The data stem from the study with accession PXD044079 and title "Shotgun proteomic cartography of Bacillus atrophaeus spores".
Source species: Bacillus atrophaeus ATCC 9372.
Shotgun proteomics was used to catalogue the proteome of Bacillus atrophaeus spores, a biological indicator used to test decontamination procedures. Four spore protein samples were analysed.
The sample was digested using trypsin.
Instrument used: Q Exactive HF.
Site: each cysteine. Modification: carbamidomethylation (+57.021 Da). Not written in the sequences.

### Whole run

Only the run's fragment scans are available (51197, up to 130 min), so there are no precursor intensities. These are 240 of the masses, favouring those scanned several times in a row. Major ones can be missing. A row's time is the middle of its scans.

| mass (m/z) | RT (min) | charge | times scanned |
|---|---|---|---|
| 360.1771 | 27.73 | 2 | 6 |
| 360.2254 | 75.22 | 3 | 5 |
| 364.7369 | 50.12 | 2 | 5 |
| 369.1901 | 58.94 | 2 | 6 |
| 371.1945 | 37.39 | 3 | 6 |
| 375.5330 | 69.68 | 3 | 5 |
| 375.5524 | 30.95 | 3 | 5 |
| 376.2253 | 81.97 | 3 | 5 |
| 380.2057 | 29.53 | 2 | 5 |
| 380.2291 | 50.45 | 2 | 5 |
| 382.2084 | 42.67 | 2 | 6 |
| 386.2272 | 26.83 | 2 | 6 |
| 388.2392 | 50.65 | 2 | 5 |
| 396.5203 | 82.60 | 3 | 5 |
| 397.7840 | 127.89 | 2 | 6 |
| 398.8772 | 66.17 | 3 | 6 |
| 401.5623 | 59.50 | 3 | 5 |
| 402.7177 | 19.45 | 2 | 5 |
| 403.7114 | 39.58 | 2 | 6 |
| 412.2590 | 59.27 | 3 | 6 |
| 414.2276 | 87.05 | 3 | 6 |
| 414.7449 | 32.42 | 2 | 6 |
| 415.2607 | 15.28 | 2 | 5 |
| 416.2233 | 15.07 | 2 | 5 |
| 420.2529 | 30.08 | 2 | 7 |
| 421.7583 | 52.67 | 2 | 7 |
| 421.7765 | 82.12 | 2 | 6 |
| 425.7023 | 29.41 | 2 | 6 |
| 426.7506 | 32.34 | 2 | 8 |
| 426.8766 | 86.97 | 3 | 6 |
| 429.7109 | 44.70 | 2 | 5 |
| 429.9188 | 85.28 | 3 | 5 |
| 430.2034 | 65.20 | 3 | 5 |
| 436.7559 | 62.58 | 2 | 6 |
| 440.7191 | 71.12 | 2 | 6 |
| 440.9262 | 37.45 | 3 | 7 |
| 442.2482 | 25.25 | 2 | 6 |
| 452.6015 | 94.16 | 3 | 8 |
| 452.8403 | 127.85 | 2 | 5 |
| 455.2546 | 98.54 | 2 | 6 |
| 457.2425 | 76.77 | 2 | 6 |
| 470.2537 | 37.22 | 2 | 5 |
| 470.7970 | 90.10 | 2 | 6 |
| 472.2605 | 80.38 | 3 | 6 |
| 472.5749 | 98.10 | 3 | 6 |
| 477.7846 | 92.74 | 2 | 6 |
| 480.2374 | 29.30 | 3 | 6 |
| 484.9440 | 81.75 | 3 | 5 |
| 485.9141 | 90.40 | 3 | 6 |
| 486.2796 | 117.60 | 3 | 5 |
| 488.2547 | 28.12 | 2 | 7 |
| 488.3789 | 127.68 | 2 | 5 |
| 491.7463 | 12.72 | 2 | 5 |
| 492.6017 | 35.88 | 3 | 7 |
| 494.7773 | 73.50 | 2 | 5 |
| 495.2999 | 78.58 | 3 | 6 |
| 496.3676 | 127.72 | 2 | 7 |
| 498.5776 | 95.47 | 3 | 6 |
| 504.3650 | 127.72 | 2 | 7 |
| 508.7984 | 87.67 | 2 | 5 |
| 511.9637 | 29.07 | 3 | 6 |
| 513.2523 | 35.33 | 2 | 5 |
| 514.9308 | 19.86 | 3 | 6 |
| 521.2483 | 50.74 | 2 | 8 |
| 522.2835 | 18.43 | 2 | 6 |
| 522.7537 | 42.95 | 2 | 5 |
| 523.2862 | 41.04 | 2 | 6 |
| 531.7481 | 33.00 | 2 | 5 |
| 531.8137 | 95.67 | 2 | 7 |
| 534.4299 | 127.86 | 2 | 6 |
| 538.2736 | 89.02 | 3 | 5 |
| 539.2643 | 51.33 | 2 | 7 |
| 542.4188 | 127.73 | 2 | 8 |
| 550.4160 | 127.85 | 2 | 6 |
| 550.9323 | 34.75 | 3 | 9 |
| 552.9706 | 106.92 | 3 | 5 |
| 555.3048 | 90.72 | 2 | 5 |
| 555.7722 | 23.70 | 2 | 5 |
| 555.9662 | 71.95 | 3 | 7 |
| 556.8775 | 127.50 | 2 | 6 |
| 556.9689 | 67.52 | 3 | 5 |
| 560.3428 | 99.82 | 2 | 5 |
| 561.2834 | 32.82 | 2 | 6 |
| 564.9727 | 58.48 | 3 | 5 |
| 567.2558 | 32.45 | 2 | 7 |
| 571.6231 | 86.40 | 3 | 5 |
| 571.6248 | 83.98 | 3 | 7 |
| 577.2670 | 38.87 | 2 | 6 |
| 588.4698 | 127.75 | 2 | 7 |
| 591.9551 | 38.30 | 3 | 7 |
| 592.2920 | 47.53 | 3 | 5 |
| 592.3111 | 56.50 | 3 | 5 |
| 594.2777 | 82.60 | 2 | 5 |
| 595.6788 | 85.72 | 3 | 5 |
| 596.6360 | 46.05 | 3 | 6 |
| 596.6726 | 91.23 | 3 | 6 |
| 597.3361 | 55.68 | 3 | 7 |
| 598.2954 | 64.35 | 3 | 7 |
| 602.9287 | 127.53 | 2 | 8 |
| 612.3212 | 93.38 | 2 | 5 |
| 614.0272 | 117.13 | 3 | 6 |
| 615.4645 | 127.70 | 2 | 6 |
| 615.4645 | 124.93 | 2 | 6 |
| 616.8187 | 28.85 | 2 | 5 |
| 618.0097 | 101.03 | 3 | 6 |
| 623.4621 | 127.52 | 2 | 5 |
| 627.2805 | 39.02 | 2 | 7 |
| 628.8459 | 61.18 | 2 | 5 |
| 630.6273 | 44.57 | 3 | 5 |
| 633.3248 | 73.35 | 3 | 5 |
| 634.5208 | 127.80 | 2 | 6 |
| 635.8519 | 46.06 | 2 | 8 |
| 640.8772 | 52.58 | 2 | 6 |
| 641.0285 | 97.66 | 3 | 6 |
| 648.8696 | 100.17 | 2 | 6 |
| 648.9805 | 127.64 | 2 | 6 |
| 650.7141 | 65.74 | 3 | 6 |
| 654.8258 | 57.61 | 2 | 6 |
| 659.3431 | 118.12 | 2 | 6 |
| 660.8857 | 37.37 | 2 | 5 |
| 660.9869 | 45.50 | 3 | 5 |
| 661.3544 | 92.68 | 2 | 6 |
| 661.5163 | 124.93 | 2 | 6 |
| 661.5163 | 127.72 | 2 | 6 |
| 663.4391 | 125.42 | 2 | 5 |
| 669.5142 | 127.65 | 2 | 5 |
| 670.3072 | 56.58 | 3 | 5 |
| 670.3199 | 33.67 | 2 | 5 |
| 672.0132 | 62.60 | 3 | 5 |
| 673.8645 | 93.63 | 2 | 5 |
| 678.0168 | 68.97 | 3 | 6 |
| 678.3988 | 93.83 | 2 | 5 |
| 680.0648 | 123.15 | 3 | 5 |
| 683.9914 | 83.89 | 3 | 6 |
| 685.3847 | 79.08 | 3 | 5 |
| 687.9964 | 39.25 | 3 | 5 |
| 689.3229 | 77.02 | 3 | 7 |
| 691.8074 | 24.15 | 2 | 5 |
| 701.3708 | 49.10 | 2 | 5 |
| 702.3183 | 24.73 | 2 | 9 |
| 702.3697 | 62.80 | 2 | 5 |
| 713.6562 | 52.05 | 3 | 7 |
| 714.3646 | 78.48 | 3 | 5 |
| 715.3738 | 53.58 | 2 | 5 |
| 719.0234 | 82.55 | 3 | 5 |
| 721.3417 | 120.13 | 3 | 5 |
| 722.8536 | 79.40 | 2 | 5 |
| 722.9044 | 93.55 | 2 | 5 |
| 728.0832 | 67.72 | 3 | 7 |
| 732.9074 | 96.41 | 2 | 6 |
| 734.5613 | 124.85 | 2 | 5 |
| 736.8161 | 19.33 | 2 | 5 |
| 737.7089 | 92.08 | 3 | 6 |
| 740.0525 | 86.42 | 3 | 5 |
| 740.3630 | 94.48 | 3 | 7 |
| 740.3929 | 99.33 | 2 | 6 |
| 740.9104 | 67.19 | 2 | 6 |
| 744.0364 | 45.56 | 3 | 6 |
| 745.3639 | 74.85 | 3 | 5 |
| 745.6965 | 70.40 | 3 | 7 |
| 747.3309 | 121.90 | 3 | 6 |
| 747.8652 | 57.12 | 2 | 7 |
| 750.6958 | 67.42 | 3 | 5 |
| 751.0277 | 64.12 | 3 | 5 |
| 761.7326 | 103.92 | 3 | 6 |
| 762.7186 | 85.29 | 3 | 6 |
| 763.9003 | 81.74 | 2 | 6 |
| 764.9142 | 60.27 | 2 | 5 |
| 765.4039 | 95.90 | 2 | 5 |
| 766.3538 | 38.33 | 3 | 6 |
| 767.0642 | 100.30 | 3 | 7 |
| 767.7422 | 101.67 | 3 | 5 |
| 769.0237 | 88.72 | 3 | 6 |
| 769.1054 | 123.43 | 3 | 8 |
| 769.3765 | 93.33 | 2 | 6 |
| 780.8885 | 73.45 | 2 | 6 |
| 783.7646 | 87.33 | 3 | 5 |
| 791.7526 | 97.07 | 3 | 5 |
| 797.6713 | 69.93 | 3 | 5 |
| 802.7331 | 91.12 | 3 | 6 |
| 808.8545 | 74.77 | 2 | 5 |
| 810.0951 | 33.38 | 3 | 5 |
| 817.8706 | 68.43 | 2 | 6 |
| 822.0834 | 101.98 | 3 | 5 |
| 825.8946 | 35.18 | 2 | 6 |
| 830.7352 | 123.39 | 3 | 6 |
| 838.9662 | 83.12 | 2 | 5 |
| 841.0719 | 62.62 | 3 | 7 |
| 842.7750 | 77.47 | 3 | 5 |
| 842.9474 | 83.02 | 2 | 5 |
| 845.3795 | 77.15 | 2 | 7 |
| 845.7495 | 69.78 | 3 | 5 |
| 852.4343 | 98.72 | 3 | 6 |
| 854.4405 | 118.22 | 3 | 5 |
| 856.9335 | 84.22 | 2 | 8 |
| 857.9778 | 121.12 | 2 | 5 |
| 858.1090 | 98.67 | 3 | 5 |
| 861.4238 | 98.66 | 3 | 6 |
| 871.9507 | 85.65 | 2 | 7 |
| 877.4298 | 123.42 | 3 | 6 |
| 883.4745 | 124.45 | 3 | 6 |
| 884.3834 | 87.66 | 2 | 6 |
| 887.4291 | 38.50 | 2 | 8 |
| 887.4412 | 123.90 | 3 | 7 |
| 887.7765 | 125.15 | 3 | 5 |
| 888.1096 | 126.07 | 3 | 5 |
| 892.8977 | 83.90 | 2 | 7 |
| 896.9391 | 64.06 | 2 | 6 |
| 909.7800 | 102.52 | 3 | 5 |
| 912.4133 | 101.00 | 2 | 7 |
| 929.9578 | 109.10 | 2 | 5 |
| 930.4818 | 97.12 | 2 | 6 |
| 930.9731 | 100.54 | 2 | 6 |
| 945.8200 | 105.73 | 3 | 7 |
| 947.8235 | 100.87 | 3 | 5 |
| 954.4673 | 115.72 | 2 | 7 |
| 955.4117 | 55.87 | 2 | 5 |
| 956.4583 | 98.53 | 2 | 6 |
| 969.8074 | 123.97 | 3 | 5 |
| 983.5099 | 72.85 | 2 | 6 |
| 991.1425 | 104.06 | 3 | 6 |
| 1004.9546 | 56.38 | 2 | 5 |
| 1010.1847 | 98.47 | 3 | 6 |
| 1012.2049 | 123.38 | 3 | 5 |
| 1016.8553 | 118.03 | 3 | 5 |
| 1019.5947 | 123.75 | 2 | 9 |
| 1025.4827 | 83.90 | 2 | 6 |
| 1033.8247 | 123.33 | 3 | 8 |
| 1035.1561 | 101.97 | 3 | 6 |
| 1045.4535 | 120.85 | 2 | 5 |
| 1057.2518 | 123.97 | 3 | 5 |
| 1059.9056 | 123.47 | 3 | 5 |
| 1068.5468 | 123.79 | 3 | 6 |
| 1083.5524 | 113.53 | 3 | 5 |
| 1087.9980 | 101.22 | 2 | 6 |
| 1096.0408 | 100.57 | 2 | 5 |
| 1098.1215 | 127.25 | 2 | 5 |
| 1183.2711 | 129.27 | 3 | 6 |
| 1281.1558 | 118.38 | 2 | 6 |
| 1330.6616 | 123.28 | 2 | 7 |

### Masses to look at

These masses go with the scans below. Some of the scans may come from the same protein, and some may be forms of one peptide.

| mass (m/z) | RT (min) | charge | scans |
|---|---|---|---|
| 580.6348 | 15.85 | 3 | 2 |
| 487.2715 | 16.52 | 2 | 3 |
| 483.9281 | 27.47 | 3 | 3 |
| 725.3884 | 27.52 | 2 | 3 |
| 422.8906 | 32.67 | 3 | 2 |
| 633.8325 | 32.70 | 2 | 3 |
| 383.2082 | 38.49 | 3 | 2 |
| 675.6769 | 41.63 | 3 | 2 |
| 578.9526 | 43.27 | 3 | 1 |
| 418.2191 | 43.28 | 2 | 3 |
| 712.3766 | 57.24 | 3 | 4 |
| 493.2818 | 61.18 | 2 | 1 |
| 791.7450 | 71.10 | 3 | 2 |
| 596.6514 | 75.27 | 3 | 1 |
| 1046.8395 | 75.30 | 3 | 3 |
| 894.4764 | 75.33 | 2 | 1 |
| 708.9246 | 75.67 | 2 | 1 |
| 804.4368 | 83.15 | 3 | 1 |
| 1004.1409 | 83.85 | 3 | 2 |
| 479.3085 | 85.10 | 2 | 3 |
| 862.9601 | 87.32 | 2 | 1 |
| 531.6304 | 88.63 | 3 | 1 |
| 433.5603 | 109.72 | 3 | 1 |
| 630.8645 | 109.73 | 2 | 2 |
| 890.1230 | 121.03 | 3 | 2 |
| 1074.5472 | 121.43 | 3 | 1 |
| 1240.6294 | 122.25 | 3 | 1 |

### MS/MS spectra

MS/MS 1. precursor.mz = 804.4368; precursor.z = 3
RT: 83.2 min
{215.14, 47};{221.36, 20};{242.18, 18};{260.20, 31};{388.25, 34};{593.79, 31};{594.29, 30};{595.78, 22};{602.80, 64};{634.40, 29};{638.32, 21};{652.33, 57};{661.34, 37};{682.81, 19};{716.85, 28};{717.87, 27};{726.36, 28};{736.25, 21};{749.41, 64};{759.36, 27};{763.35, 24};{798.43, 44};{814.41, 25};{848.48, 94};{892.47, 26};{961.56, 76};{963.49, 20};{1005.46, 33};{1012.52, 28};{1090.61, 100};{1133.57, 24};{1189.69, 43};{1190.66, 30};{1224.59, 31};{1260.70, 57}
Peak annotations: 260.20 [y2 +LK], 388.25 [y3 +Q], 634.40 [y5 +FV], 749.41 [y6 +D], 848.48 [y7 +V], 961.56 [y8 +I], 1090.61 [y9 +E], 1189.69 [y10 +V], 1260.70 [y11 +A], 892.47 [y15++], 661.34 [b11++], 1012.52 [b17++], 1005.46 [b8-H2O], 1133.57 [b9-H2O], 602.80 [b10-H2O++], 652.33 [b11-H2O++], 716.85 [b12-H2O++], 215.14 [a2], 798.43 [p-H2O+++]
Peptide candidates:
* ELKQEHEEKAVEIVDFVQLK (confidence 0.90)
Protein: Non-homologous end joining protein Ku (ku, A0ABN3Z7J4)

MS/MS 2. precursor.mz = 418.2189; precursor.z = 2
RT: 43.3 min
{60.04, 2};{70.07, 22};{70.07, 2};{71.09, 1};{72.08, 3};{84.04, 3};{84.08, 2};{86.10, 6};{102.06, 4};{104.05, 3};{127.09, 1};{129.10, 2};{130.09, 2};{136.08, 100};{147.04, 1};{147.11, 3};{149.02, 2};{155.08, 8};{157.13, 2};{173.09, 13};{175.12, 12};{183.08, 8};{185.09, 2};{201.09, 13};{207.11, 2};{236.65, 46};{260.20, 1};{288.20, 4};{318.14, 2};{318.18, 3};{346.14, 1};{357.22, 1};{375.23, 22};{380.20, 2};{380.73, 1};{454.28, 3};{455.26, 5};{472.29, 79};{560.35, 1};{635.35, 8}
Peak annotations: 175.12 [y1 +R], 288.20 [y2 +I], 375.23 [y3 +S], 472.29 [y4 +P], 236.65 [y4++], 635.35 [y5 +Y], 318.18 [y5++], 201.09 [b2 +EA], 357.22 [y3-H2O], 454.28 [y4-H2O], 455.26 [y4-NH3], 183.08 [b2-H2O], 346.14 [b3-H2O], 102.06 [a1], 173.09 [a2], 185.09 [internal PS], 60.04 [immonium S], 70.07 [immonium P], 84.04 [immonium E-H2O], 86.10 [immonium L/I], 136.08 [immonium Y]
Peptide candidates:
* EAYPSIR (confidence 0.99)
Protein: Cysteine synthase (BATR1942_18975, A0ABN3ZKM5)

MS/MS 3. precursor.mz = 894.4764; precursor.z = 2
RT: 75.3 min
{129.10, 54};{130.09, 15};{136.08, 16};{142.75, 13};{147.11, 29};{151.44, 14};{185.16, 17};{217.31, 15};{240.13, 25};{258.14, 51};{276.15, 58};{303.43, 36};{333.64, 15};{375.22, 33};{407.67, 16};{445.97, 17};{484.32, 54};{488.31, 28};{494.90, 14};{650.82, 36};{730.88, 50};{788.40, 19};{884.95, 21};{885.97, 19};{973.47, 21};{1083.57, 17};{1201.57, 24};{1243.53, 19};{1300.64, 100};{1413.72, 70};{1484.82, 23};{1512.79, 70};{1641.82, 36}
Peak annotations: 147.11 [y1 +K], 276.15 [y2 +E], 375.22 [y3 +V], 488.31 [y4 +I], 730.88 [y13++], 788.40 [y14++ +D], 1300.64 [b12], 650.82 [b12++], 1413.72 [b13 +I], 1512.79 [b14 +V], 129.10 [y1-H2O], 130.09 [y1-NH3], 258.14 [y2-H2O], 185.16 [a2], 885.97 [p-NH3++]
Peptide candidates:
* LVDTAGIRETEDIVEK (confidence 0.90)
Protein: tRNA modification GTPase MnmE (trmE, A0ABM5M3E9)

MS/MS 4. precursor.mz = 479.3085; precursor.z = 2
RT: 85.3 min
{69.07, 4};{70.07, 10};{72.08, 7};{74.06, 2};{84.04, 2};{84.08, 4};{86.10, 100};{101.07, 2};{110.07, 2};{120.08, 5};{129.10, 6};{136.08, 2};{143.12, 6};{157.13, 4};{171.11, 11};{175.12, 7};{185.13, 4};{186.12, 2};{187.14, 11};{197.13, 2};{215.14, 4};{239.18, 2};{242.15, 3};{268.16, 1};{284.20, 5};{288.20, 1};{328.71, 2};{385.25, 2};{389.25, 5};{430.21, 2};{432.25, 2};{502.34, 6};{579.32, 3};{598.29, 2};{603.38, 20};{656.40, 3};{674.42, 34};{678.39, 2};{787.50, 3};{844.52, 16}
Peak annotations: 175.12 [y1 +R], 288.20 [y2 +I], 389.25 [y3 +T], 502.34 [y4 +I], 603.38 [y5 +T], 674.42 [y6 +A], 787.50 [y7 +I], 844.52 [y8 +G], 171.11 [b2 +IG], 284.20 [b3 +I], 656.40 [y6-H2O], 328.71 [y6-H2O++], 385.25 [y7-H2O++], 143.12 [a2], 157.13 [internal IA-CO], 185.13 [internal IA], 187.14 [internal TI-CO], 197.13 [internal TI-H2O], 215.14 [internal TI], 242.15 [internal GIA], 74.06 [immonium T], 86.10 [immonium L/I]
Peptide candidates:
* IGIATITIR (confidence 0.99)
Protein: Non-homologous end joining protein Ku (ku, A0ABN3Z7J4)

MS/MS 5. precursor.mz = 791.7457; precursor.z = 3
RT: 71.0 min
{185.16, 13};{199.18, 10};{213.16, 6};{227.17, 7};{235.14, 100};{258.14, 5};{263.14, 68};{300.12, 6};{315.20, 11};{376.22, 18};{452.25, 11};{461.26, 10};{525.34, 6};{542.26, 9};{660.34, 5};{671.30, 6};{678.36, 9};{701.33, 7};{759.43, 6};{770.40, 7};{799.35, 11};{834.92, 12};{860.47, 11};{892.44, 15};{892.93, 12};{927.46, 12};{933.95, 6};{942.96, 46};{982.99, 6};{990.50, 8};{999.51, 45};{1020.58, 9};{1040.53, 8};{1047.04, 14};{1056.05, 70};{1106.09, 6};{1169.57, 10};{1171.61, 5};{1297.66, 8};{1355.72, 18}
Peak annotations: 542.26 [y4], 671.30 [y5 +E], 799.35 [y6 +Q], 927.46 [y7 +K], 1040.53 [y8 +L], 1169.57 [y9 +E], 1297.66 [y10 +K], 770.40 [y12++ +EL], 834.92 [y13++ +E], 892.44 [y14++ +D], 942.96 [y15++ +T], 999.51 [y16++ +L], 1056.05 [y17++ +I], 263.14 [b2 +YV], 376.22 [b3 +I], 258.14 [y2-H2O], 933.95 [y15-H2O++], 990.50 [y16-H2O++], 1047.04 [y17-H2O++], 235.14 [a2], 185.16 [internal VI-CO], 199.18 [internal IL-CO], 213.16 [internal VI], 227.17 [internal IL]
Peptide candidates:
* YVILTDEELKELKQEHEEK (confidence 0.99)
Protein: Non-homologous end joining protein Ku (ku, A0ABN3Z7J4)

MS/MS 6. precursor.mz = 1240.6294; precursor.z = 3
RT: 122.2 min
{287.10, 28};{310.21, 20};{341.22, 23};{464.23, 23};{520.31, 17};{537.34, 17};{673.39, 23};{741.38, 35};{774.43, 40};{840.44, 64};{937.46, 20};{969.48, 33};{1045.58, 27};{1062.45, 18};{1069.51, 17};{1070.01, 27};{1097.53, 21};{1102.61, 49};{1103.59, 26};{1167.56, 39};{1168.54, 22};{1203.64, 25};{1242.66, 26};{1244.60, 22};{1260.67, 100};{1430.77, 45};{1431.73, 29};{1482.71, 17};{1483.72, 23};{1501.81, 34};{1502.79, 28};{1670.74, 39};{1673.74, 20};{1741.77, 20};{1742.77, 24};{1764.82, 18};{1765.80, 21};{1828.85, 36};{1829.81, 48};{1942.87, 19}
Peak annotations: 673.39 [y7], 774.43 [y8 +T], 1045.58 [y11 +GTI], 1102.61 [y12 +G], 1203.64 [y13 +T], 1260.67 [y14 +G], 1430.77 [y16 +GI], 1501.81 [y17 +A], 741.38 [b7], 840.44 [b8 +V], 969.48 [b9 +E], 1097.53 [b10 +Q], 1244.60 [b11 +F], 1673.74 [b15], 1242.66 [y14-H2O], 1431.73 [y29-H2O++], 341.22 [internal VAGI]
Peptide candidates:
* [Gln->pyro-Glu]-QTTGKEIVEQFGEDQLDAFVAGIGTGGTITGAGEVLK (confidence 0.90)
Protein: Cysteine synthase (BATR1942_18975, A0ABN3ZKM5)

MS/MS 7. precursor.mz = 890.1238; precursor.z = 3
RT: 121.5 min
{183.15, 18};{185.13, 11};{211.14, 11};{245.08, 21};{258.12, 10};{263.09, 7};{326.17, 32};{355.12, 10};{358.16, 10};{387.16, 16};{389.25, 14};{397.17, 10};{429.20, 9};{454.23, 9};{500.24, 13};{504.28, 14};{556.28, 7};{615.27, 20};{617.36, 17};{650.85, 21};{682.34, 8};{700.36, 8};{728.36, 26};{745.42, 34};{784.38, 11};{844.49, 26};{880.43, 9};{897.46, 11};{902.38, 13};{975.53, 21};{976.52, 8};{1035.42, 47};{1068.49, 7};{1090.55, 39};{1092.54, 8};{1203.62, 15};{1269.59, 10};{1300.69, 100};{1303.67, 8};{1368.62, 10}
Peak annotations: 389.25 [y3 +LTR], 504.28 [y4 +D], 617.36 [y5 +I], 745.42 [y6 +Q], 844.49 [y7 +V], 975.53 [y8 +M], 1090.55 [y9 +D], 1203.62 [y10 +I], 1300.69 [y11 +P], 650.85 [y11++], 185.13 [b2 +AI], 500.24 [b5 +EDA], 784.38 [b8 +LNG], 897.46 [b9 +I], 1269.59 [b12 +EQD], 183.15 [internal PI-CO], 211.14 [internal PI], 245.08 [internal ED], 326.17 [internal PID], 358.16 [internal IED], 556.28 [internal PIDMV]
Peptide candidates:
* AIEDALNGIEQDVPIDMVQIDLTR (confidence 0.99)
Protein: tRNA modification GTPase MnmE (trmE, A0ABM5M3E9)

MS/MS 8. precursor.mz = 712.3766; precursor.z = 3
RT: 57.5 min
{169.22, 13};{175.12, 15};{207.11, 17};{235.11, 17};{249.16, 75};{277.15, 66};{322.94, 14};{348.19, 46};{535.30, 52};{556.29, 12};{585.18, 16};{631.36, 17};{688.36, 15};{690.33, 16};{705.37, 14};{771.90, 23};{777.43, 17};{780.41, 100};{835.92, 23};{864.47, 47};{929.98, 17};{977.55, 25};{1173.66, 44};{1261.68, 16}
Peak annotations: 535.30 [y5], 777.43 [y8 +GGK], 864.47 [y9 +S], 977.55 [y10 +L], 1173.66 [y12 +PV], 688.36 [y14++ +DS], 780.41 [y16++ +PS], 929.98 [y19++ +AVE], 277.15 [b2 +IY], 348.19 [b3 +A], 771.90 [y16-NH3++], 835.92 [y17-H2O++], 249.16 [a2], 207.11 [internal YA-CO], 235.11 [internal YA]
Peptide candidates:
* IYAVEPSDSPVLSGGKPGPHK (confidence 0.90)
Protein: Cysteine synthase (BATR1942_18975, A0ABN3ZKM5)

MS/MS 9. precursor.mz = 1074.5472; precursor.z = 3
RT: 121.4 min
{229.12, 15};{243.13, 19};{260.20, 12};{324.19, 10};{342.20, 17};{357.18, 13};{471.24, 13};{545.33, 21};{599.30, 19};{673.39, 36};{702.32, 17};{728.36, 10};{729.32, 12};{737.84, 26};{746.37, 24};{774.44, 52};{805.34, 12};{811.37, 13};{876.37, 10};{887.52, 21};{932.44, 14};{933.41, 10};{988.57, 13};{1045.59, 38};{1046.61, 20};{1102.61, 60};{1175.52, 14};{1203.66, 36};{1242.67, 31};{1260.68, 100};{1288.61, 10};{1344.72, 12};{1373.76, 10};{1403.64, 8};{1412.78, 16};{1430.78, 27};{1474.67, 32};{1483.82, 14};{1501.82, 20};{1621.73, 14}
Relative to scan 6, this peptide measures about 498.25 Da lighter. Shared peaks include that scan's y7, y8, y11, y12, y13, y14, y16 and y17. Moved by the same mass: that scan's b7 to 243.13 (b2 here), b8 to 342.20 (b3 here), b9 to 471.24 (b4 here), b11 to 746.37 (b6 here).
Peak annotations: 260.20 [y2 +LK], 545.33 [y5 +GEV], 673.39 [y7 +GA], 774.44 [y8 +T], 887.52 [y9 +I], 988.57 [y10 +T], 1045.59 [y11 +G], 1102.61 [y12 +G], 1203.66 [y13 +T], 1260.68 [y14 +G], 1373.76 [y15 +I], 1430.78 [y16 +G], 1501.82 [y17 +A], 243.13 [b2 +EI], 342.20 [b3 +V], 471.24 [b4 +E], 599.30 [b5 +Q], 746.37 [b6 +F], 932.44 [b8 +GE], 1175.52 [b10 +DQ], 1288.61 [b11 +L], 1403.64 [b12 +D], 1474.67 [b13 +A], 1621.73 [b14 +F], 1242.67 [y14-H2O], 1412.78 [y16-H2O], 1483.82 [y17-H2O], 324.19 [b3-H2O], 728.36 [b6-H2O], 229.12 [internal VE], 357.18 [internal VEQ]
Peptide candidates:
* EIVEQFGEDQLDAFVAGIGTGGTITGAGEVLK (confidence 0.99)
Protein: Cysteine synthase (BATR1942_18975, A0ABN3ZKM5)

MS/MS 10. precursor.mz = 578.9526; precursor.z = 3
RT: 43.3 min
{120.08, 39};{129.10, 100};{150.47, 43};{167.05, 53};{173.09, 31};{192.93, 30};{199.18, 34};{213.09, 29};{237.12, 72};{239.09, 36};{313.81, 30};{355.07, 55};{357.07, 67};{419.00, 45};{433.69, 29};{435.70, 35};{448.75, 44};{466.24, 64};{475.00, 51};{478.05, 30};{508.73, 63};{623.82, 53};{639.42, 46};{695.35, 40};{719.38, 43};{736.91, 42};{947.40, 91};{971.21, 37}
Peak annotations: 508.73 [y9++], 466.24 [b5], 719.38 [b8 +PGV], 129.10 [y1-H2O]
Peptide candidates:
* SAAHVPGVPDQSNVNDK (confidence 0.60)
* another sequence or form (confidence 0.40)
Protein: Non-homologous end joining protein Ku (ku, A0ABN3Z7J4), if the peptide is right

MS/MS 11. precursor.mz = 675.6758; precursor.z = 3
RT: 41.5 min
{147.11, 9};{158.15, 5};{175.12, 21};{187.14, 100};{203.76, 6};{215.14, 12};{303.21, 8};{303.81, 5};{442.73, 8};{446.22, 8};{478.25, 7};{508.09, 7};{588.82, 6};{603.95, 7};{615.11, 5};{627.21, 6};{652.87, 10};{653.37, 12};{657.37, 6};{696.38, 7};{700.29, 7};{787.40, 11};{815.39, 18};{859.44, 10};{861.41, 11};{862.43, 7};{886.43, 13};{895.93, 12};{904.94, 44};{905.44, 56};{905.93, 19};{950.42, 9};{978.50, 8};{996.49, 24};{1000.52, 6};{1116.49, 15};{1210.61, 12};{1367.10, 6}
Peak annotations: 175.12 [y1 +R], 696.38 [y6], 859.44 [y7 +Y], 996.49 [y8 +H], 1210.61 [y10 +TI], 861.41 [y15++], 904.94 [y16++ +S], 215.14 [b2 +TI], 978.50 [y8-H2O], 895.93 [y16-H2O++], 187.14 [a2], 905.44 [y16++ iso1]
Peptide candidates:
* TISSAESHTIHYGHIVDR selected as M+2 (confidence 0.90)
Protein: tRNA modification GTPase MnmE (trmE, A0ABM5M3E9)

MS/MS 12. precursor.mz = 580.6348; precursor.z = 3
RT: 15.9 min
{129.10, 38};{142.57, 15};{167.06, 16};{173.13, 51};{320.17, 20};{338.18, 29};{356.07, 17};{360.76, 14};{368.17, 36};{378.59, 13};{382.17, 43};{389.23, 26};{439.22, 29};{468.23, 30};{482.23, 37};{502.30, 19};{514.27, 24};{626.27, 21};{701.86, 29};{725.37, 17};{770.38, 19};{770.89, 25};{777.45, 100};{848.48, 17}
Peak annotations: 439.22 [y3 +YEK], 777.45 [y6 +PIK], 389.23 [y6++], 848.48 [y7 +A], 701.86 [y11++], 770.38 [y12++ +H], 338.18 [b3 +SLH], 482.23 [b8++], 129.10 [y1-H2O], 320.17 [b3-H2O], 173.13 [a2], 502.30 [internal PIKY], 770.89 [y12++ iso1]
Peptide candidates:
* SLHKECHAPIKYEK (confidence 0.90)
Protein: Non-homologous end joining protein Ku (ku, A0ABN3Z7J4)

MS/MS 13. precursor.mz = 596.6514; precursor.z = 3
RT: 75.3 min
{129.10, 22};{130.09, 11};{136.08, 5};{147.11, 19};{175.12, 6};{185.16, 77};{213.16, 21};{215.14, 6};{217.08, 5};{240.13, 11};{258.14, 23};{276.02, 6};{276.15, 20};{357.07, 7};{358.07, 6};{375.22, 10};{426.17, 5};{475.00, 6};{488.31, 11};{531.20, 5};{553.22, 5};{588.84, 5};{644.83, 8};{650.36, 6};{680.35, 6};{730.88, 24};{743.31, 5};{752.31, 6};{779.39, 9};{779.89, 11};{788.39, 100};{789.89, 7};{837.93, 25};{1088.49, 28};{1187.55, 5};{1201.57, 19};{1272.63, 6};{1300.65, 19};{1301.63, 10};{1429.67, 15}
The same neutral mass as scan 3, in a different charge state and at about the same time. The peaks in common include scan 3's y1, y2, y3, y4, y13++ and y14++.
Peak annotations: 147.11 [y1 +K], 276.15 [y2 +E], 375.22 [y3 +V], 488.31 [y4 +I], 644.83 [y11++], 680.35 [y12++ +A], 730.88 [y13++ +T], 788.39 [y14++ +D], 837.93 [y15++ +V], 213.16 [b2 +LV], 129.10 [y1-H2O], 130.09 [y1-NH3], 258.14 [y2-H2O], 779.39 [y14-H2O++], 779.89 [y14-NH3++], 185.16 [a2], 217.08 [internal DT]
Peptide candidates:
* LVDTAGIRETEDIVEK (confidence 0.99)
Protein: tRNA modification GTPase MnmE (trmE, A0ABM5M3E9)

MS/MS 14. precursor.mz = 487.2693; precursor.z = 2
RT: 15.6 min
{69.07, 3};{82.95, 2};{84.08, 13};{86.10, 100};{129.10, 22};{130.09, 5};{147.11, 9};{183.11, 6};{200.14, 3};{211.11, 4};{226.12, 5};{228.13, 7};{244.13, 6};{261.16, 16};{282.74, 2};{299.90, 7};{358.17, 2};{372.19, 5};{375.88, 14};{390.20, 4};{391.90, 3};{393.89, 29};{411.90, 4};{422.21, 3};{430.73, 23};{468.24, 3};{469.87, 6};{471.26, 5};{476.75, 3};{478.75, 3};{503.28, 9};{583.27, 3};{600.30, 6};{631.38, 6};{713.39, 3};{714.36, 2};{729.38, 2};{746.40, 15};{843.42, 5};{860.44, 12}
Peak annotations: 147.11 [y1 +K], 261.16 [y2 +N], 390.20 [y3 +E], 503.28 [y4 +L], 631.38 [y5 +K], 746.40 [y6 +D], 860.44 [y7 +N], 430.73 [y7++], 228.13 [b2 +IN], 471.26 [b4 +DK], 713.39 [b6 +LE], 129.10 [y1-H2O], 130.09 [y1-NH3], 244.13 [y2-NH3], 372.19 [y3-H2O], 729.38 [y6-NH3], 843.42 [y7-NH3], 422.21 [y7-NH3++], 211.11 [b2-NH3], 200.14 [a2], 478.75 [p-NH3++], 358.17 [internal NDK], 84.08 [immonium K-NH3], 86.10 [immonium L/I]
Peptide candidates:
* INDKLENK (confidence 0.99)
Protein: Non-homologous end joining protein Ku (ku, A0ABN3Z7J4)

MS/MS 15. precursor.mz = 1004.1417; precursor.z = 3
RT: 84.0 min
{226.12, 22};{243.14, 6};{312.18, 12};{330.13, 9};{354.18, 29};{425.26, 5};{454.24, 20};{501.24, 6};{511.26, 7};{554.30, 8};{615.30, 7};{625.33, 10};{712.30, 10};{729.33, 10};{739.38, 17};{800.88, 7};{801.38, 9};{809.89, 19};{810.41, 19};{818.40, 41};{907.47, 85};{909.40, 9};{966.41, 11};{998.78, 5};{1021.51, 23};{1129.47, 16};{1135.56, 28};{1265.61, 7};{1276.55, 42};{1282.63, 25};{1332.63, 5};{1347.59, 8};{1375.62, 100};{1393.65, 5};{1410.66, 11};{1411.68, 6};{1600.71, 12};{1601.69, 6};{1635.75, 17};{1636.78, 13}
Peak annotations: 312.18 [y2 +HR], 425.26 [y3 +I], 554.30 [y4 +E], 625.33 [y5 +A], 739.38 [y6 +N], 810.41 [y7 +A], 907.47 [y8 +P], 454.24 [y8++], 1021.51 [y9 +N], 511.26 [y9++], 1135.56 [y10 +N], 1282.63 [y11 +F], 1410.66 [y12 +Q], 818.40 [y14++ +PQ], 330.13 [b3 +AEE], 909.40 [b8], 966.41 [b9 +G], 1129.47 [b10 +Y], 1276.55 [b11 +F], 1375.62 [b12 +V], 1600.71 [b14 +PQ], 800.88 [b14++], 1265.61 [y11-NH3], 1393.65 [y12-NH3], 809.89 [y14-NH3++], 1332.63 [y23-NH3++], 226.12 [internal PQ], 354.18 [internal PQQ], 501.24 [internal PQQF], 729.33 [internal PQQFNN], 801.38 [b14++ iso1]
Peptide candidates:
* AEELAEEHGYFVPQQFNNPANAEIHR (confidence 0.99)
Protein: Cysteine synthase (BATR1942_18975, A0ABN3ZKM5)

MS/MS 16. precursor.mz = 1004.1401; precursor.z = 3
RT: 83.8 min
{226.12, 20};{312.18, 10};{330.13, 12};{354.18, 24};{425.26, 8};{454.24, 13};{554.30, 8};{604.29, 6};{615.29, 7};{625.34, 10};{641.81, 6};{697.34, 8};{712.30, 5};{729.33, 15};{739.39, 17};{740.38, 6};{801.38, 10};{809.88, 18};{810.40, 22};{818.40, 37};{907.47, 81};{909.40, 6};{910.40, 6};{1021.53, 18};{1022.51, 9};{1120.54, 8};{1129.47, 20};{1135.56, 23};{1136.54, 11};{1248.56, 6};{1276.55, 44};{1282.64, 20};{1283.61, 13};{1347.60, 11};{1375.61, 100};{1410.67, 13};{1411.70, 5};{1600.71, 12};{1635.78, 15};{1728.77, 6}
Same precursor as scan 15 and at about the same time. The peaks in common include that scan's y6, y8, y8++, y9, y10, y11, y12 and y14++.
Peak annotations: 312.18 [y2 +HR], 425.26 [y3 +I], 554.30 [y4 +E], 625.34 [y5 +A], 739.39 [y6 +N], 907.47 [y8 +PA], 454.24 [y8++], 1021.53 [y9 +N], 1135.56 [y10 +N], 1282.64 [y11 +F], 641.81 [y11++], 1410.67 [y12 +Q], 1635.78 [y14 +PQ], 818.40 [y14++], 330.13 [b3 +AEE], 909.40 [b8], 1129.47 [b10 +GY], 1276.55 [b11 +F], 1375.61 [b12 +V], 1600.71 [b14 +PQ], 1728.77 [b15 +Q], 697.34 [y12-NH3++], 809.88 [y14-NH3++], 1248.56 [a11], 226.12 [internal PQ], 354.18 [internal PQQ], 615.29 [internal PQQFN], 729.33 [internal PQQFNN], 910.40 [b8 iso1]
Peptide candidates:
* AEELAEEHGYFVPQQFNNPANAEIHR (confidence 0.99)
Protein: Cysteine synthase (BATR1942_18975, A0ABN3ZKM5)

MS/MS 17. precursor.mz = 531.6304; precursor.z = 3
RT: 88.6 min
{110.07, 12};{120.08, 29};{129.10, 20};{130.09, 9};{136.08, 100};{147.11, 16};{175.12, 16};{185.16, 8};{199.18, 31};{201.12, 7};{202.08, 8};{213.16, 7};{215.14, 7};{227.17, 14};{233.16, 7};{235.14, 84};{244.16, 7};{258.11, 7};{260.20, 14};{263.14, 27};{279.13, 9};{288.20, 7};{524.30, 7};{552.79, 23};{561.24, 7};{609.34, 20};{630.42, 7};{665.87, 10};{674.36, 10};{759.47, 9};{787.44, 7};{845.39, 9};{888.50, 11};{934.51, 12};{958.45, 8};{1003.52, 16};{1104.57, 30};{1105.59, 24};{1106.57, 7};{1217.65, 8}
Against scan 5, the neutral mass is about 780.35 Da lighter. Shared peaks include that scan's b2. Shifted by that mass, divided by the ion's charge: scan 5's y7 to 147.11 (y1 here), y15++ to 552.79 (y9++ here), y16++ to 609.34 (y10++ here), y17++ to 665.87 (y11++ here).
Peak annotations: 147.11 [y1 +K], 260.20 [y2 +L], 630.42 [y5 +LKE], 759.47 [y6 +E], 888.50 [y7 +E], 1003.52 [y8 +D], 1104.57 [y9 +T], 552.79 [y9++], 1217.65 [y10 +L], 609.34 [y10++], 665.87 [y11++ +I], 263.14 [b2 +YV], 129.10 [y1-H2O], 130.09 [y1-NH3], 235.14 [a2], 185.16 [internal VI-CO], 199.18 [internal IL-CO], 213.16 [internal VI], 215.14 [internal LT], 227.17 [internal IL], 136.08 [immonium Y]
Peptide candidates:
* YVILTDEELKELK (confidence 0.99)
Protein: Non-homologous end joining protein Ku (ku, A0ABN3Z7J4)

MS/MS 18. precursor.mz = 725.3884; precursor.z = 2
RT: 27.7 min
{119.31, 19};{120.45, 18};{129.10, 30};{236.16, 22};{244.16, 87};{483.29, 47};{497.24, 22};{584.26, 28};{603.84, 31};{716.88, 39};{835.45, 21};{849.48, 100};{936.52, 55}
Peak annotations: 244.16 [y2 +PK], 483.29 [y5 +PAA], 849.48 [y9], 936.52 [y10 +S], 603.84 [y13++ +KAA], 129.10 [y1-H2O], 497.24 [b5-NH3], 584.26 [b6-NH3], 716.88 [p-NH3++]
Peptide candidates:
* QDKAASPPATPAAPK (confidence 0.90)
Protein: Non-homologous end joining protein Ku (ku, A0ABN3Z7J4)

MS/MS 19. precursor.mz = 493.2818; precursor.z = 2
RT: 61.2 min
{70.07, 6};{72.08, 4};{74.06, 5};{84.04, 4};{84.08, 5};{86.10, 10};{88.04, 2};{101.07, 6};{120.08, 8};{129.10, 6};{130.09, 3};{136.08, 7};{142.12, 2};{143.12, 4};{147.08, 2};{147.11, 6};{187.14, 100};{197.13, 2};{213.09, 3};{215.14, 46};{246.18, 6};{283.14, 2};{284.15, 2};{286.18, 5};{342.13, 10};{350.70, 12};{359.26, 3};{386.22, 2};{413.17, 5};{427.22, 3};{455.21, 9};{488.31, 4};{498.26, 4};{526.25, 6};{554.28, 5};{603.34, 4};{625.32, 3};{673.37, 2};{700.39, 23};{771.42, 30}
Peak annotations: 147.11 [y1 +K], 246.18 [y2 +V], 359.26 [y3 +I], 488.31 [y4 +E], 603.34 [y5 +D], 700.39 [y6 +P], 350.70 [y6++], 771.42 [y7 +A], 386.22 [y7++], 215.14 [b2 +TL], 286.18 [b3 +A], 498.26 [b5 +PD], 129.10 [y1-H2O], 130.09 [y1-NH3], 197.13 [b2-H2O], 74.06 [a1], 187.14 [a2], 213.09 [internal PD], 342.13 [internal PDE], 413.17 [internal APDE], 455.21 [internal PDEI], 554.28 [internal PDEIV], 70.07 [immonium P], 72.08 [immonium V], 84.04 [immonium E-H2O], 84.08 [immonium K-NH3], 86.10 [immonium L/I], 88.04 [immonium D]
Peptide candidates:
* TLAPDEIVK (confidence 0.99)
Protein: Non-homologous end joining protein Ku (ku, A0ABN3Z7J4)

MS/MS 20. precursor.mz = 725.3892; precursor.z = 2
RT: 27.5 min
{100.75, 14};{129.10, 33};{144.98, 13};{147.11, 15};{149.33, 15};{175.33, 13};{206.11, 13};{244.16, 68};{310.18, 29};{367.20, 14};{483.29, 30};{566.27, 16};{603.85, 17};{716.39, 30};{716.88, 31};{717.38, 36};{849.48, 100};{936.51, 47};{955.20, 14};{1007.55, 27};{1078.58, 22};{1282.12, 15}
Same precursor as scan 18 and at about the same time. The peaks in common include that scan's y2, y5, y9, y10 and y13++.
Peak annotations: 147.11 [y1 +K], 244.16 [y2 +P], 483.29 [y5 +PAA], 849.48 [y9], 936.51 [y10 +S], 1007.55 [y11 +A], 1078.58 [y12 +A], 603.85 [y13++ +K], 129.10 [y1-H2O], 716.39 [p-H2O++], 716.88 [p-NH3++], 717.38 [p-NH3++ iso1]
Peptide candidates:
* QDKAASPPATPAAPK (confidence 0.99)
Protein: Non-homologous end joining protein Ku (ku, A0ABN3Z7J4)

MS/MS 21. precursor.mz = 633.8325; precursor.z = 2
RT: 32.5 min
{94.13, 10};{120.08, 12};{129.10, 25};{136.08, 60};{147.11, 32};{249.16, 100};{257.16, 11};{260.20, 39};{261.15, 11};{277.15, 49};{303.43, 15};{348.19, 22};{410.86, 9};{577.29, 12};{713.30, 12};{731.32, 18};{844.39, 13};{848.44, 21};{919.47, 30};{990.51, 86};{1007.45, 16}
Peak annotations: 147.11 [y1 +K], 260.20 [y2 +I], 848.44 [y7], 919.47 [y8 +A], 990.51 [y9 +A], 577.29 [y10++ +Y], 277.15 [b2 +LY], 348.19 [b3 +A], 1007.45 [b9], 129.10 [y1-H2O], 249.16 [a2], 136.08 [immonium Y]
Peptide candidates:
* LYAATEDKDIK (confidence 0.99)
Protein: Non-homologous end joining protein Ku (ku, A0ABN3Z7J4)

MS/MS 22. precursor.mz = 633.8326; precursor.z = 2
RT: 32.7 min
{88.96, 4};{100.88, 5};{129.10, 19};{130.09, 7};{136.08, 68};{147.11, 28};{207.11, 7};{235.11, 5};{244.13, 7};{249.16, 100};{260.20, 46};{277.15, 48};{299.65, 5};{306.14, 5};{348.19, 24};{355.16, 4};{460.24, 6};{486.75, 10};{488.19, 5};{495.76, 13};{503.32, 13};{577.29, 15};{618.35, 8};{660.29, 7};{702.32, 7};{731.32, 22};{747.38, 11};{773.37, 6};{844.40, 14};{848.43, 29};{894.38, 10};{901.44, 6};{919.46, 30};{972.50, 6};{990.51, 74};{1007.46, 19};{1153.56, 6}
Same precursor as scan 21 and at about the same time. The peaks in common include that scan's b3, b9, y1, y2, y7, y8, y9 and y10++.
Peak annotations: 147.11 [y1 +K], 260.20 [y2 +I], 503.32 [y4 +KD], 618.35 [y5 +D], 747.38 [y6 +E], 848.43 [y7 +T], 919.46 [y8 +A], 460.24 [y8++], 990.51 [y9 +A], 495.76 [y9++], 1153.56 [y10 +Y], 577.29 [y10++], 277.15 [b2 +LY], 348.19 [b3 +A], 1007.46 [b9], 129.10 [y1-H2O], 130.09 [y1-NH3], 972.50 [y9-H2O], 486.75 [y9-H2O++], 249.16 [a2], 207.11 [internal YA-CO], 235.11 [internal YA], 244.13 [internal DK], 306.14 [internal YAA], 136.08 [immonium Y]
Peptide candidates:
* LYAATEDKDIK (confidence 0.99)
Protein: Non-homologous end joining protein Ku (ku, A0ABN3Z7J4)

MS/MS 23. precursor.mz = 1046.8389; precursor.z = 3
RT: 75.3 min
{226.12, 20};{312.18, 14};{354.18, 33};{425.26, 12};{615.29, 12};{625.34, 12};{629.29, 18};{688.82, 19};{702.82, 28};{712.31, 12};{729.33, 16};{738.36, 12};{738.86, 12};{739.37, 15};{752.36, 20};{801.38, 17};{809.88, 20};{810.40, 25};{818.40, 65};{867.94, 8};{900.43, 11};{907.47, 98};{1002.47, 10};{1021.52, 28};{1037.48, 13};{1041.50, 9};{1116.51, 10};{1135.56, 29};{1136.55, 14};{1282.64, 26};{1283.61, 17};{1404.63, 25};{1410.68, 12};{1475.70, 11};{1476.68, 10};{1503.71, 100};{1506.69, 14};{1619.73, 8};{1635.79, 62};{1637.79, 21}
Compared with scan 15, this peptide measures about 128.09 Da heavier. The peaks in common include scan 15's y5, y6, y8, y9, y10, y11, y12 and y14++. Shifted by that mass: that scan's b8 to 1037.48 (b9 here), b11 to 1404.63 (b12 here), b12 to 1503.71 (b13 here).
Peak annotations: 312.18 [y2 +HR], 425.26 [y3 +I], 625.34 [y5 +AE], 739.37 [y6 +N], 907.47 [y8 +PA], 1021.52 [y9 +N], 1135.56 [y10 +N], 1282.64 [y11 +F], 1410.68 [y12 +Q], 1635.79 [y14 +PQ], 818.40 [y14++], 867.94 [y15++ +V], 900.43 [b8], 1037.48 [b9 +H], 629.29 [b11++ +GY], 1404.63 [b12 +F], 702.82 [b12++], 1503.71 [b13 +V], 752.36 [b13++], 1002.47 [b17++], 1116.51 [b19++ +NN], 809.88 [y14-NH3++], 226.12 [internal PQ], 354.18 [internal PQQ], 615.29 [internal PQQFN], 729.33 [internal PQQFNN]
Peptide candidates:
* KAEELAEEHGYFVPQQFNNPANAEIHR (confidence 0.99)
Protein: Cysteine synthase (BATR1942_18975, A0ABN3ZKM5)

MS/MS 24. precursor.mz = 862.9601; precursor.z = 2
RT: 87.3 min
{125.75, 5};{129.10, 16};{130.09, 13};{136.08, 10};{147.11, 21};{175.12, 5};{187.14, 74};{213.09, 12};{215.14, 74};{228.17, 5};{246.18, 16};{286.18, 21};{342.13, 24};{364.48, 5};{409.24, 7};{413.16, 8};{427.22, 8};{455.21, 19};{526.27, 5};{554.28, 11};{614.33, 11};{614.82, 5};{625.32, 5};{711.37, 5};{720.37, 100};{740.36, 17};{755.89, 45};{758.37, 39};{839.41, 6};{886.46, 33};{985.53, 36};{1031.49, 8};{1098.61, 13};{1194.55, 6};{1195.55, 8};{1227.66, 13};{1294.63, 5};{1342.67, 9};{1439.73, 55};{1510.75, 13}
Against scan 19, the neutral mass is about 739.36 Da heavier. Shared peaks include scan 19's b2, b3, y1 and y2. Moved by the same mass, divided by the ion's charge: scan 19's y3 to 1098.61 (y9 here), y4 to 1227.66 (y10 here), y5 to 1342.67 (y11 here), y6 to 1439.73 (y12 here), y6++ to 720.37 (y12++ here).
Peak annotations: 147.11 [y1 +K], 246.18 [y2 +V], 409.24 [y3 +Y], 758.37 [y6 +GYE], 886.46 [y7 +K], 985.53 [y8 +V], 1098.61 [y9 +I], 1227.66 [y10 +E], 614.33 [y10++], 1342.67 [y11 +D], 1439.73 [y12 +P], 720.37 [y12++], 1510.75 [y13 +A], 755.89 [y13++], 215.14 [b2 +TL], 286.18 [b3 +A], 740.36 [b13++], 129.10 [y1-H2O], 130.09 [y1-NH3], 228.17 [y2-H2O], 711.37 [y12-H2O++], 187.14 [a2], 213.09 [internal PD], 342.13 [internal PDE], 413.16 [internal APDE], 455.21 [internal PDEI], 554.28 [internal PDEIV], 136.08 [immonium Y]
Peptide candidates:
* TLAPDEIVKGYEYVK (confidence 0.99)
Protein: Non-homologous end joining protein Ku (ku, A0ABN3Z7J4)

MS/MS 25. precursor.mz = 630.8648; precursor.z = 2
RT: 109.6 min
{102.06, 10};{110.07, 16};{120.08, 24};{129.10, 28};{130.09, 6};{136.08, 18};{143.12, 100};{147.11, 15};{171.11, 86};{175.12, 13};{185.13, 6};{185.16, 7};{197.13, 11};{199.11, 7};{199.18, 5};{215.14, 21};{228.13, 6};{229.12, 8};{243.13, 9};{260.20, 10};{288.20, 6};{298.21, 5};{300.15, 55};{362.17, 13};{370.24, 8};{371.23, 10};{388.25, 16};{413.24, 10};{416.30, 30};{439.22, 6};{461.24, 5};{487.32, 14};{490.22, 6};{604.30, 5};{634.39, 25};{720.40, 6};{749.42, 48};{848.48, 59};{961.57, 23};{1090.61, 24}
Relative to scan 1, the neutral mass is about 1150.57 Da lighter. Shared peaks include that scan's y2, y3, y5, y6, y7, y8 and y9.
Peak annotations: 147.11 [y1 +K], 260.20 [y2 +L], 388.25 [y3 +Q], 487.32 [y4 +V], 634.39 [y5 +F], 749.42 [y6 +D], 848.48 [y7 +V], 961.57 [y8 +I], 1090.61 [y9 +E], 171.11 [b2 +AV], 300.15 [b3 +E], 413.24 [b4 +I], 129.10 [y1-H2O], 130.09 [y1-NH3], 370.24 [y3-H2O], 371.23 [y3-NH3], 143.12 [a2], 215.14 [internal EI-CO], 228.13 [internal VQ], 229.12 [internal VE], 243.13 [internal EI], 362.17 [internal VDF], 461.24 [internal VDFV], 490.22 [internal DFVQ], 102.06 [immonium E], 120.08 [immonium F]
Peptide candidates:
* AVEIVDFVQLK (confidence 0.99)
Protein: Non-homologous end joining protein Ku (ku, A0ABN3Z7J4)

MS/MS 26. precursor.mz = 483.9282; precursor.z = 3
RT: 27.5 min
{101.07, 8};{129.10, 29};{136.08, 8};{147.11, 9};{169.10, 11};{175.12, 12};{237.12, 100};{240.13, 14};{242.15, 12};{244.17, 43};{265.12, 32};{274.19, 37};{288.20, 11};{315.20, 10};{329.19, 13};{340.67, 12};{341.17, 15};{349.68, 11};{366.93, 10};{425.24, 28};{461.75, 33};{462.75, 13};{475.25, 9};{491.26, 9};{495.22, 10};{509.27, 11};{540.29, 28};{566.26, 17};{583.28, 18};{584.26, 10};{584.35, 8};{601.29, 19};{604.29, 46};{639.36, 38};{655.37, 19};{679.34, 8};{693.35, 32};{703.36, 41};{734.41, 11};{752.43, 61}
Peak annotations: 147.11 [y1 +K], 244.17 [y2 +P], 315.20 [y3 +A], 242.15 [y5++ +PA], 584.35 [y6 +T], 655.37 [y7 +A], 752.43 [y8 +P], 425.24 [y9++ +P], 601.29 [b6], 349.68 [b7++ +P], 129.10 [y1-H2O], 734.41 [y8-H2O], 583.28 [b6-H2O], 584.26 [b6-NH3], 340.67 [b7-H2O++], 341.17 [b7-NH3++], 101.07 [a1], 240.13 [internal PAA], 509.27 [internal PATPAA]
Peptide candidates:
* QDKAASPPATPAAPK (confidence 0.99)
Protein: Non-homologous end joining protein Ku (ku, A0ABN3Z7J4)

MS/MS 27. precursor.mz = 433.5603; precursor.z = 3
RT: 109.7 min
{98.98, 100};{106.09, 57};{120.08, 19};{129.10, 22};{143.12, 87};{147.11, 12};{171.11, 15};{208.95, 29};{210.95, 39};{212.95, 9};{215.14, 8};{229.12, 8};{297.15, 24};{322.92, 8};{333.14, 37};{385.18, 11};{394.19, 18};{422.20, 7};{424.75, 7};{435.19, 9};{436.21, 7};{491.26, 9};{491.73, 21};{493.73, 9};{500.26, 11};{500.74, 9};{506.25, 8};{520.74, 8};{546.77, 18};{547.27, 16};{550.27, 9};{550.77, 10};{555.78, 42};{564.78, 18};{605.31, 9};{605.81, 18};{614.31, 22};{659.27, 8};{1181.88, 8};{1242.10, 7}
Peak annotations: 147.11 [y1 +K], 394.19 [y6++], 500.26 [y8++ +IV], 564.78 [y9++ +E], 614.31 [y10++ +V], 171.11 [b2 +AV], 129.10 [y1-H2O], 385.18 [y6-H2O++], 491.26 [y8-H2O++], 555.78 [y9-H2O++], 605.31 [y10-H2O++], 605.81 [y10-NH3++], 143.12 [a2], 120.08 [immonium F]
Peptide candidates:
* AVEIVDFVQLK with a calcium ion in place of two protons (+37.947 Da) (unlocalised) (confidence 0.90)
Protein: Non-homologous end joining protein Ku (ku, A0ABN3Z7J4)

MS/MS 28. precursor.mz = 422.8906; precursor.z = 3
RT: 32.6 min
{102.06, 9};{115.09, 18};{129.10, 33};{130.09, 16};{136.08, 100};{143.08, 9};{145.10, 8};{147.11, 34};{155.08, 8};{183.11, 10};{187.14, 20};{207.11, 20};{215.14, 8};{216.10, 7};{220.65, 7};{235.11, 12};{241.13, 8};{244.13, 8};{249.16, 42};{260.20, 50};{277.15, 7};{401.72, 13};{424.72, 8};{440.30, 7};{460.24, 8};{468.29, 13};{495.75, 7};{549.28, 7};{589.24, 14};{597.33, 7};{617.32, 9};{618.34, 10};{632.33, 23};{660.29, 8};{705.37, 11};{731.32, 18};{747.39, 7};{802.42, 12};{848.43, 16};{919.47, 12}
The same neutral mass as scan 21, at another charge and at about the same time. Shared peaks include that scan's b2, y1, y2, y7 and y8.
Peak annotations: 147.11 [y1 +K], 260.20 [y2 +I], 618.34 [y5 +DKD], 747.39 [y6 +E], 848.43 [y7 +T], 424.72 [y7++], 919.47 [y8 +A], 460.24 [y8++], 495.75 [y9++ +A], 277.15 [b2 +LY], 129.10 [y1-H2O], 130.09 [y1-NH3], 249.16 [a2], 115.09 [internal AA-CO], 143.08 [internal AA], 207.11 [internal YA-CO], 235.11 [internal YA], 244.13 [internal DK], 102.06 [immonium E], 136.08 [immonium Y]
Peptide candidates:
* LYAATEDKDIK (confidence 0.99)
Protein: Non-homologous end joining protein Ku (ku, A0ABN3Z7J4)

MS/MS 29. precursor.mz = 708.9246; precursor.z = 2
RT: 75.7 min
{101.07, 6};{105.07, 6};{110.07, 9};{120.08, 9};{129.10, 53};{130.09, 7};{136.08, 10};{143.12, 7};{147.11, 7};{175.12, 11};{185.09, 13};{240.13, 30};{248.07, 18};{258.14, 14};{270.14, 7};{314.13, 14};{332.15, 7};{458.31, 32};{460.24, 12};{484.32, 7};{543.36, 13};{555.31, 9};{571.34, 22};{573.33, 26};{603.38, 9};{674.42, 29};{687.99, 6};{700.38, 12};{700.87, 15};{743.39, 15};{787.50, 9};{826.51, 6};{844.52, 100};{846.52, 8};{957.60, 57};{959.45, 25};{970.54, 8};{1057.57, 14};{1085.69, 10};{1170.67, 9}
Relative to scan 4, this peptide measures about 459.23 Da heavier. The peaks in common include scan 4's y1, y5, y6, y7 and y8.
Peak annotations: 175.12 [y1 +R], 603.38 [y5], 674.42 [y6 +A], 787.50 [y7 +I], 844.52 [y8 +G], 957.60 [y9 +I], 1085.69 [y10 +K], 543.36 [y10++], 332.15 [b3 +TTE], 460.24 [b4 +K], 573.33 [b5 +I], 484.32 [y4-H2O], 826.51 [y8-H2O], 185.09 [b2-H2O], 314.13 [b3-H2O], 555.31 [b5-H2O], 240.13 [internal EK-H2O], 258.14 [internal EK]
Peptide candidates:
* TTEKIGIATITIR (confidence 0.99)
Protein: Non-homologous end joining protein Ku (ku, A0ABN3Z7J4)

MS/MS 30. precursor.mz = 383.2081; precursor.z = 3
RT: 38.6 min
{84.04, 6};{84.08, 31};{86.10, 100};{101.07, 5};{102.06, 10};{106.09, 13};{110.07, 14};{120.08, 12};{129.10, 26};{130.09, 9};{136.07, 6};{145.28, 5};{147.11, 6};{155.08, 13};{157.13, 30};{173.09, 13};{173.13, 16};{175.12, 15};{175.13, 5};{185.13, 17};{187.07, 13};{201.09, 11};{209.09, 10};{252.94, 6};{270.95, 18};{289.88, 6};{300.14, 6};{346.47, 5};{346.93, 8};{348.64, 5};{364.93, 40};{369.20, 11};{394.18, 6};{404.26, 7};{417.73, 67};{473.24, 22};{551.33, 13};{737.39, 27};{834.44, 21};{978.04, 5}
Peak annotations: 175.12 [y1 +R], 404.26 [y3 +TK], 551.33 [y4 +F], 737.39 [y6 +GE], 369.20 [y6++], 834.44 [y7 +P], 417.73 [y7++], 185.13 [b2 +LA], 473.24 [y8-H2O++], 157.13 [a2], 155.08 [internal PG], 173.09 [internal AE-CO], 187.07 [internal GE], 201.09 [internal AE], 84.04 [immonium E-H2O], 84.08 [immonium K-NH3], 86.10 [immonium L/I], 102.06 [immonium E], 120.08 [immonium F]
Peptide candidates:
* LAEPGEFTKR (confidence 0.99)
Protein: tRNA modification GTPase MnmE (trmE, A0ABM5M3E9)

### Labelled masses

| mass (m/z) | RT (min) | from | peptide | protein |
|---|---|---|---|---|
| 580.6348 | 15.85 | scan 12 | SLHKECHAPIKYEK | Non-homologous end joining protein Ku (A0ABN3Z7J4) |
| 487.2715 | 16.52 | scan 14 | INDKLENK | Non-homologous end joining protein Ku (A0ABN3Z7J4) |
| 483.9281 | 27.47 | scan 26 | QDKAASPPATPAAPK | Non-homologous end joining protein Ku (A0ABN3Z7J4) |
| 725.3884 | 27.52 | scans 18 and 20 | QDKAASPPATPAAPK | Non-homologous end joining protein Ku (A0ABN3Z7J4) |
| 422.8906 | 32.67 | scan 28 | LYAATEDKDIK | Non-homologous end joining protein Ku (A0ABN3Z7J4) |
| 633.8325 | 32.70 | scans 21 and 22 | LYAATEDKDIK | Non-homologous end joining protein Ku (A0ABN3Z7J4) |
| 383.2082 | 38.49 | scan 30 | LAEPGEFTKR | trmE |
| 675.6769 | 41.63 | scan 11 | TISSAESHTIHYGHIVDR selected as M+2 | trmE |
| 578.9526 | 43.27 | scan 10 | SAAHVPGVPDQSNVNDK (uncertain) | Non-homologous end joining protein Ku (A0ABN3Z7J4), if the peptide is right |
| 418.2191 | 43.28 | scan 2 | EAYPSIR | Cysteine synthase (A0ABN3ZKM5) |
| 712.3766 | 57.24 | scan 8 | IYAVEPSDSPVLSGGKPGPHK | Cysteine synthase (A0ABN3ZKM5) |
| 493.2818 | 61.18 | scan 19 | TLAPDEIVK | Non-homologous end joining protein Ku (A0ABN3Z7J4) |
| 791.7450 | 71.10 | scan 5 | YVILTDEELKELKQEHEEK | Non-homologous end joining protein Ku (A0ABN3Z7J4) |
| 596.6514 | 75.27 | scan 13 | LVDTAGIRETEDIVEK | trmE |
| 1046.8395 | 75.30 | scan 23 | KAEELAEEHGYFVPQQFNNPANAEIHR | Cysteine synthase (A0ABN3ZKM5) |
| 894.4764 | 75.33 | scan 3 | LVDTAGIRETEDIVEK | trmE |
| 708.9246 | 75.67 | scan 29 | TTEKIGIATITIR | Non-homologous end joining protein Ku (A0ABN3Z7J4) |
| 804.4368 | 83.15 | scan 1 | ELKQEHEEKAVEIVDFVQLK | Non-homologous end joining protein Ku (A0ABN3Z7J4) |
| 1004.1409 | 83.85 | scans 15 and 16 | AEELAEEHGYFVPQQFNNPANAEIHR | Cysteine synthase (A0ABN3ZKM5) |
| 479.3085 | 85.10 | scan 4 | IGIATITIR | Non-homologous end joining protein Ku (A0ABN3Z7J4) |
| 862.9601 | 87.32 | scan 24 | TLAPDEIVKGYEYVK | Non-homologous end joining protein Ku (A0ABN3Z7J4) |
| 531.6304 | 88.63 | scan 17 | YVILTDEELKELK | Non-homologous end joining protein Ku (A0ABN3Z7J4) |
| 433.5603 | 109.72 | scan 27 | AVEIVDFVQLK with a calcium ion in place of two protons (+37.947 Da); the site is not settled | Non-homologous end joining protein Ku (A0ABN3Z7J4) |
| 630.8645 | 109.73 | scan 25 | AVEIVDFVQLK | Non-homologous end joining protein Ku (A0ABN3Z7J4) |
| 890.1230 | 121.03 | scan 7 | AIEDALNGIEQDVPIDMVQIDLTR | trmE |
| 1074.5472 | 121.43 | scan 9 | EIVEQFGEDQLDAFVAGIGTGGTITGAGEVLK | Cysteine synthase (A0ABN3ZKM5) |
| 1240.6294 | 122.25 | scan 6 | [Gln->pyro-Glu]-QTTGKEIVEQFGEDQLDAFVAGIGTGGTITGAGEVLK | Cysteine synthase (A0ABN3ZKM5) |

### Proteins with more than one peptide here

- Scans 1, 4, 5, 12, 14, 17, 18, 19, 20, 21, 22, 24, 25, 26, 27, 28 and 29: 12 peptides of Non-homologous end joining protein Ku (ku, A0ABN3Z7J4). These scans cover residues 20-30, 33-46, 54-68, 71-100, 132-144, 221-228 and 262-276 of its 294 residues. Scan 10 may belong here too.
- Scans 2, 6, 8, 9, 15, 16 and 23: 6 peptides of Cysteine synthase (BATR1942_18975, A0ABN3ZKM5). These scans cover residues 129-220 of its 308 residues.
- Scans 3, 7, 11, 13 and 30: 4 peptides of tRNA modification GTPase MnmE (trmE, A0ABM5M3E9). These scans cover residues 41-58, 109-118, 273-288 and 407-430 of its 459 residues.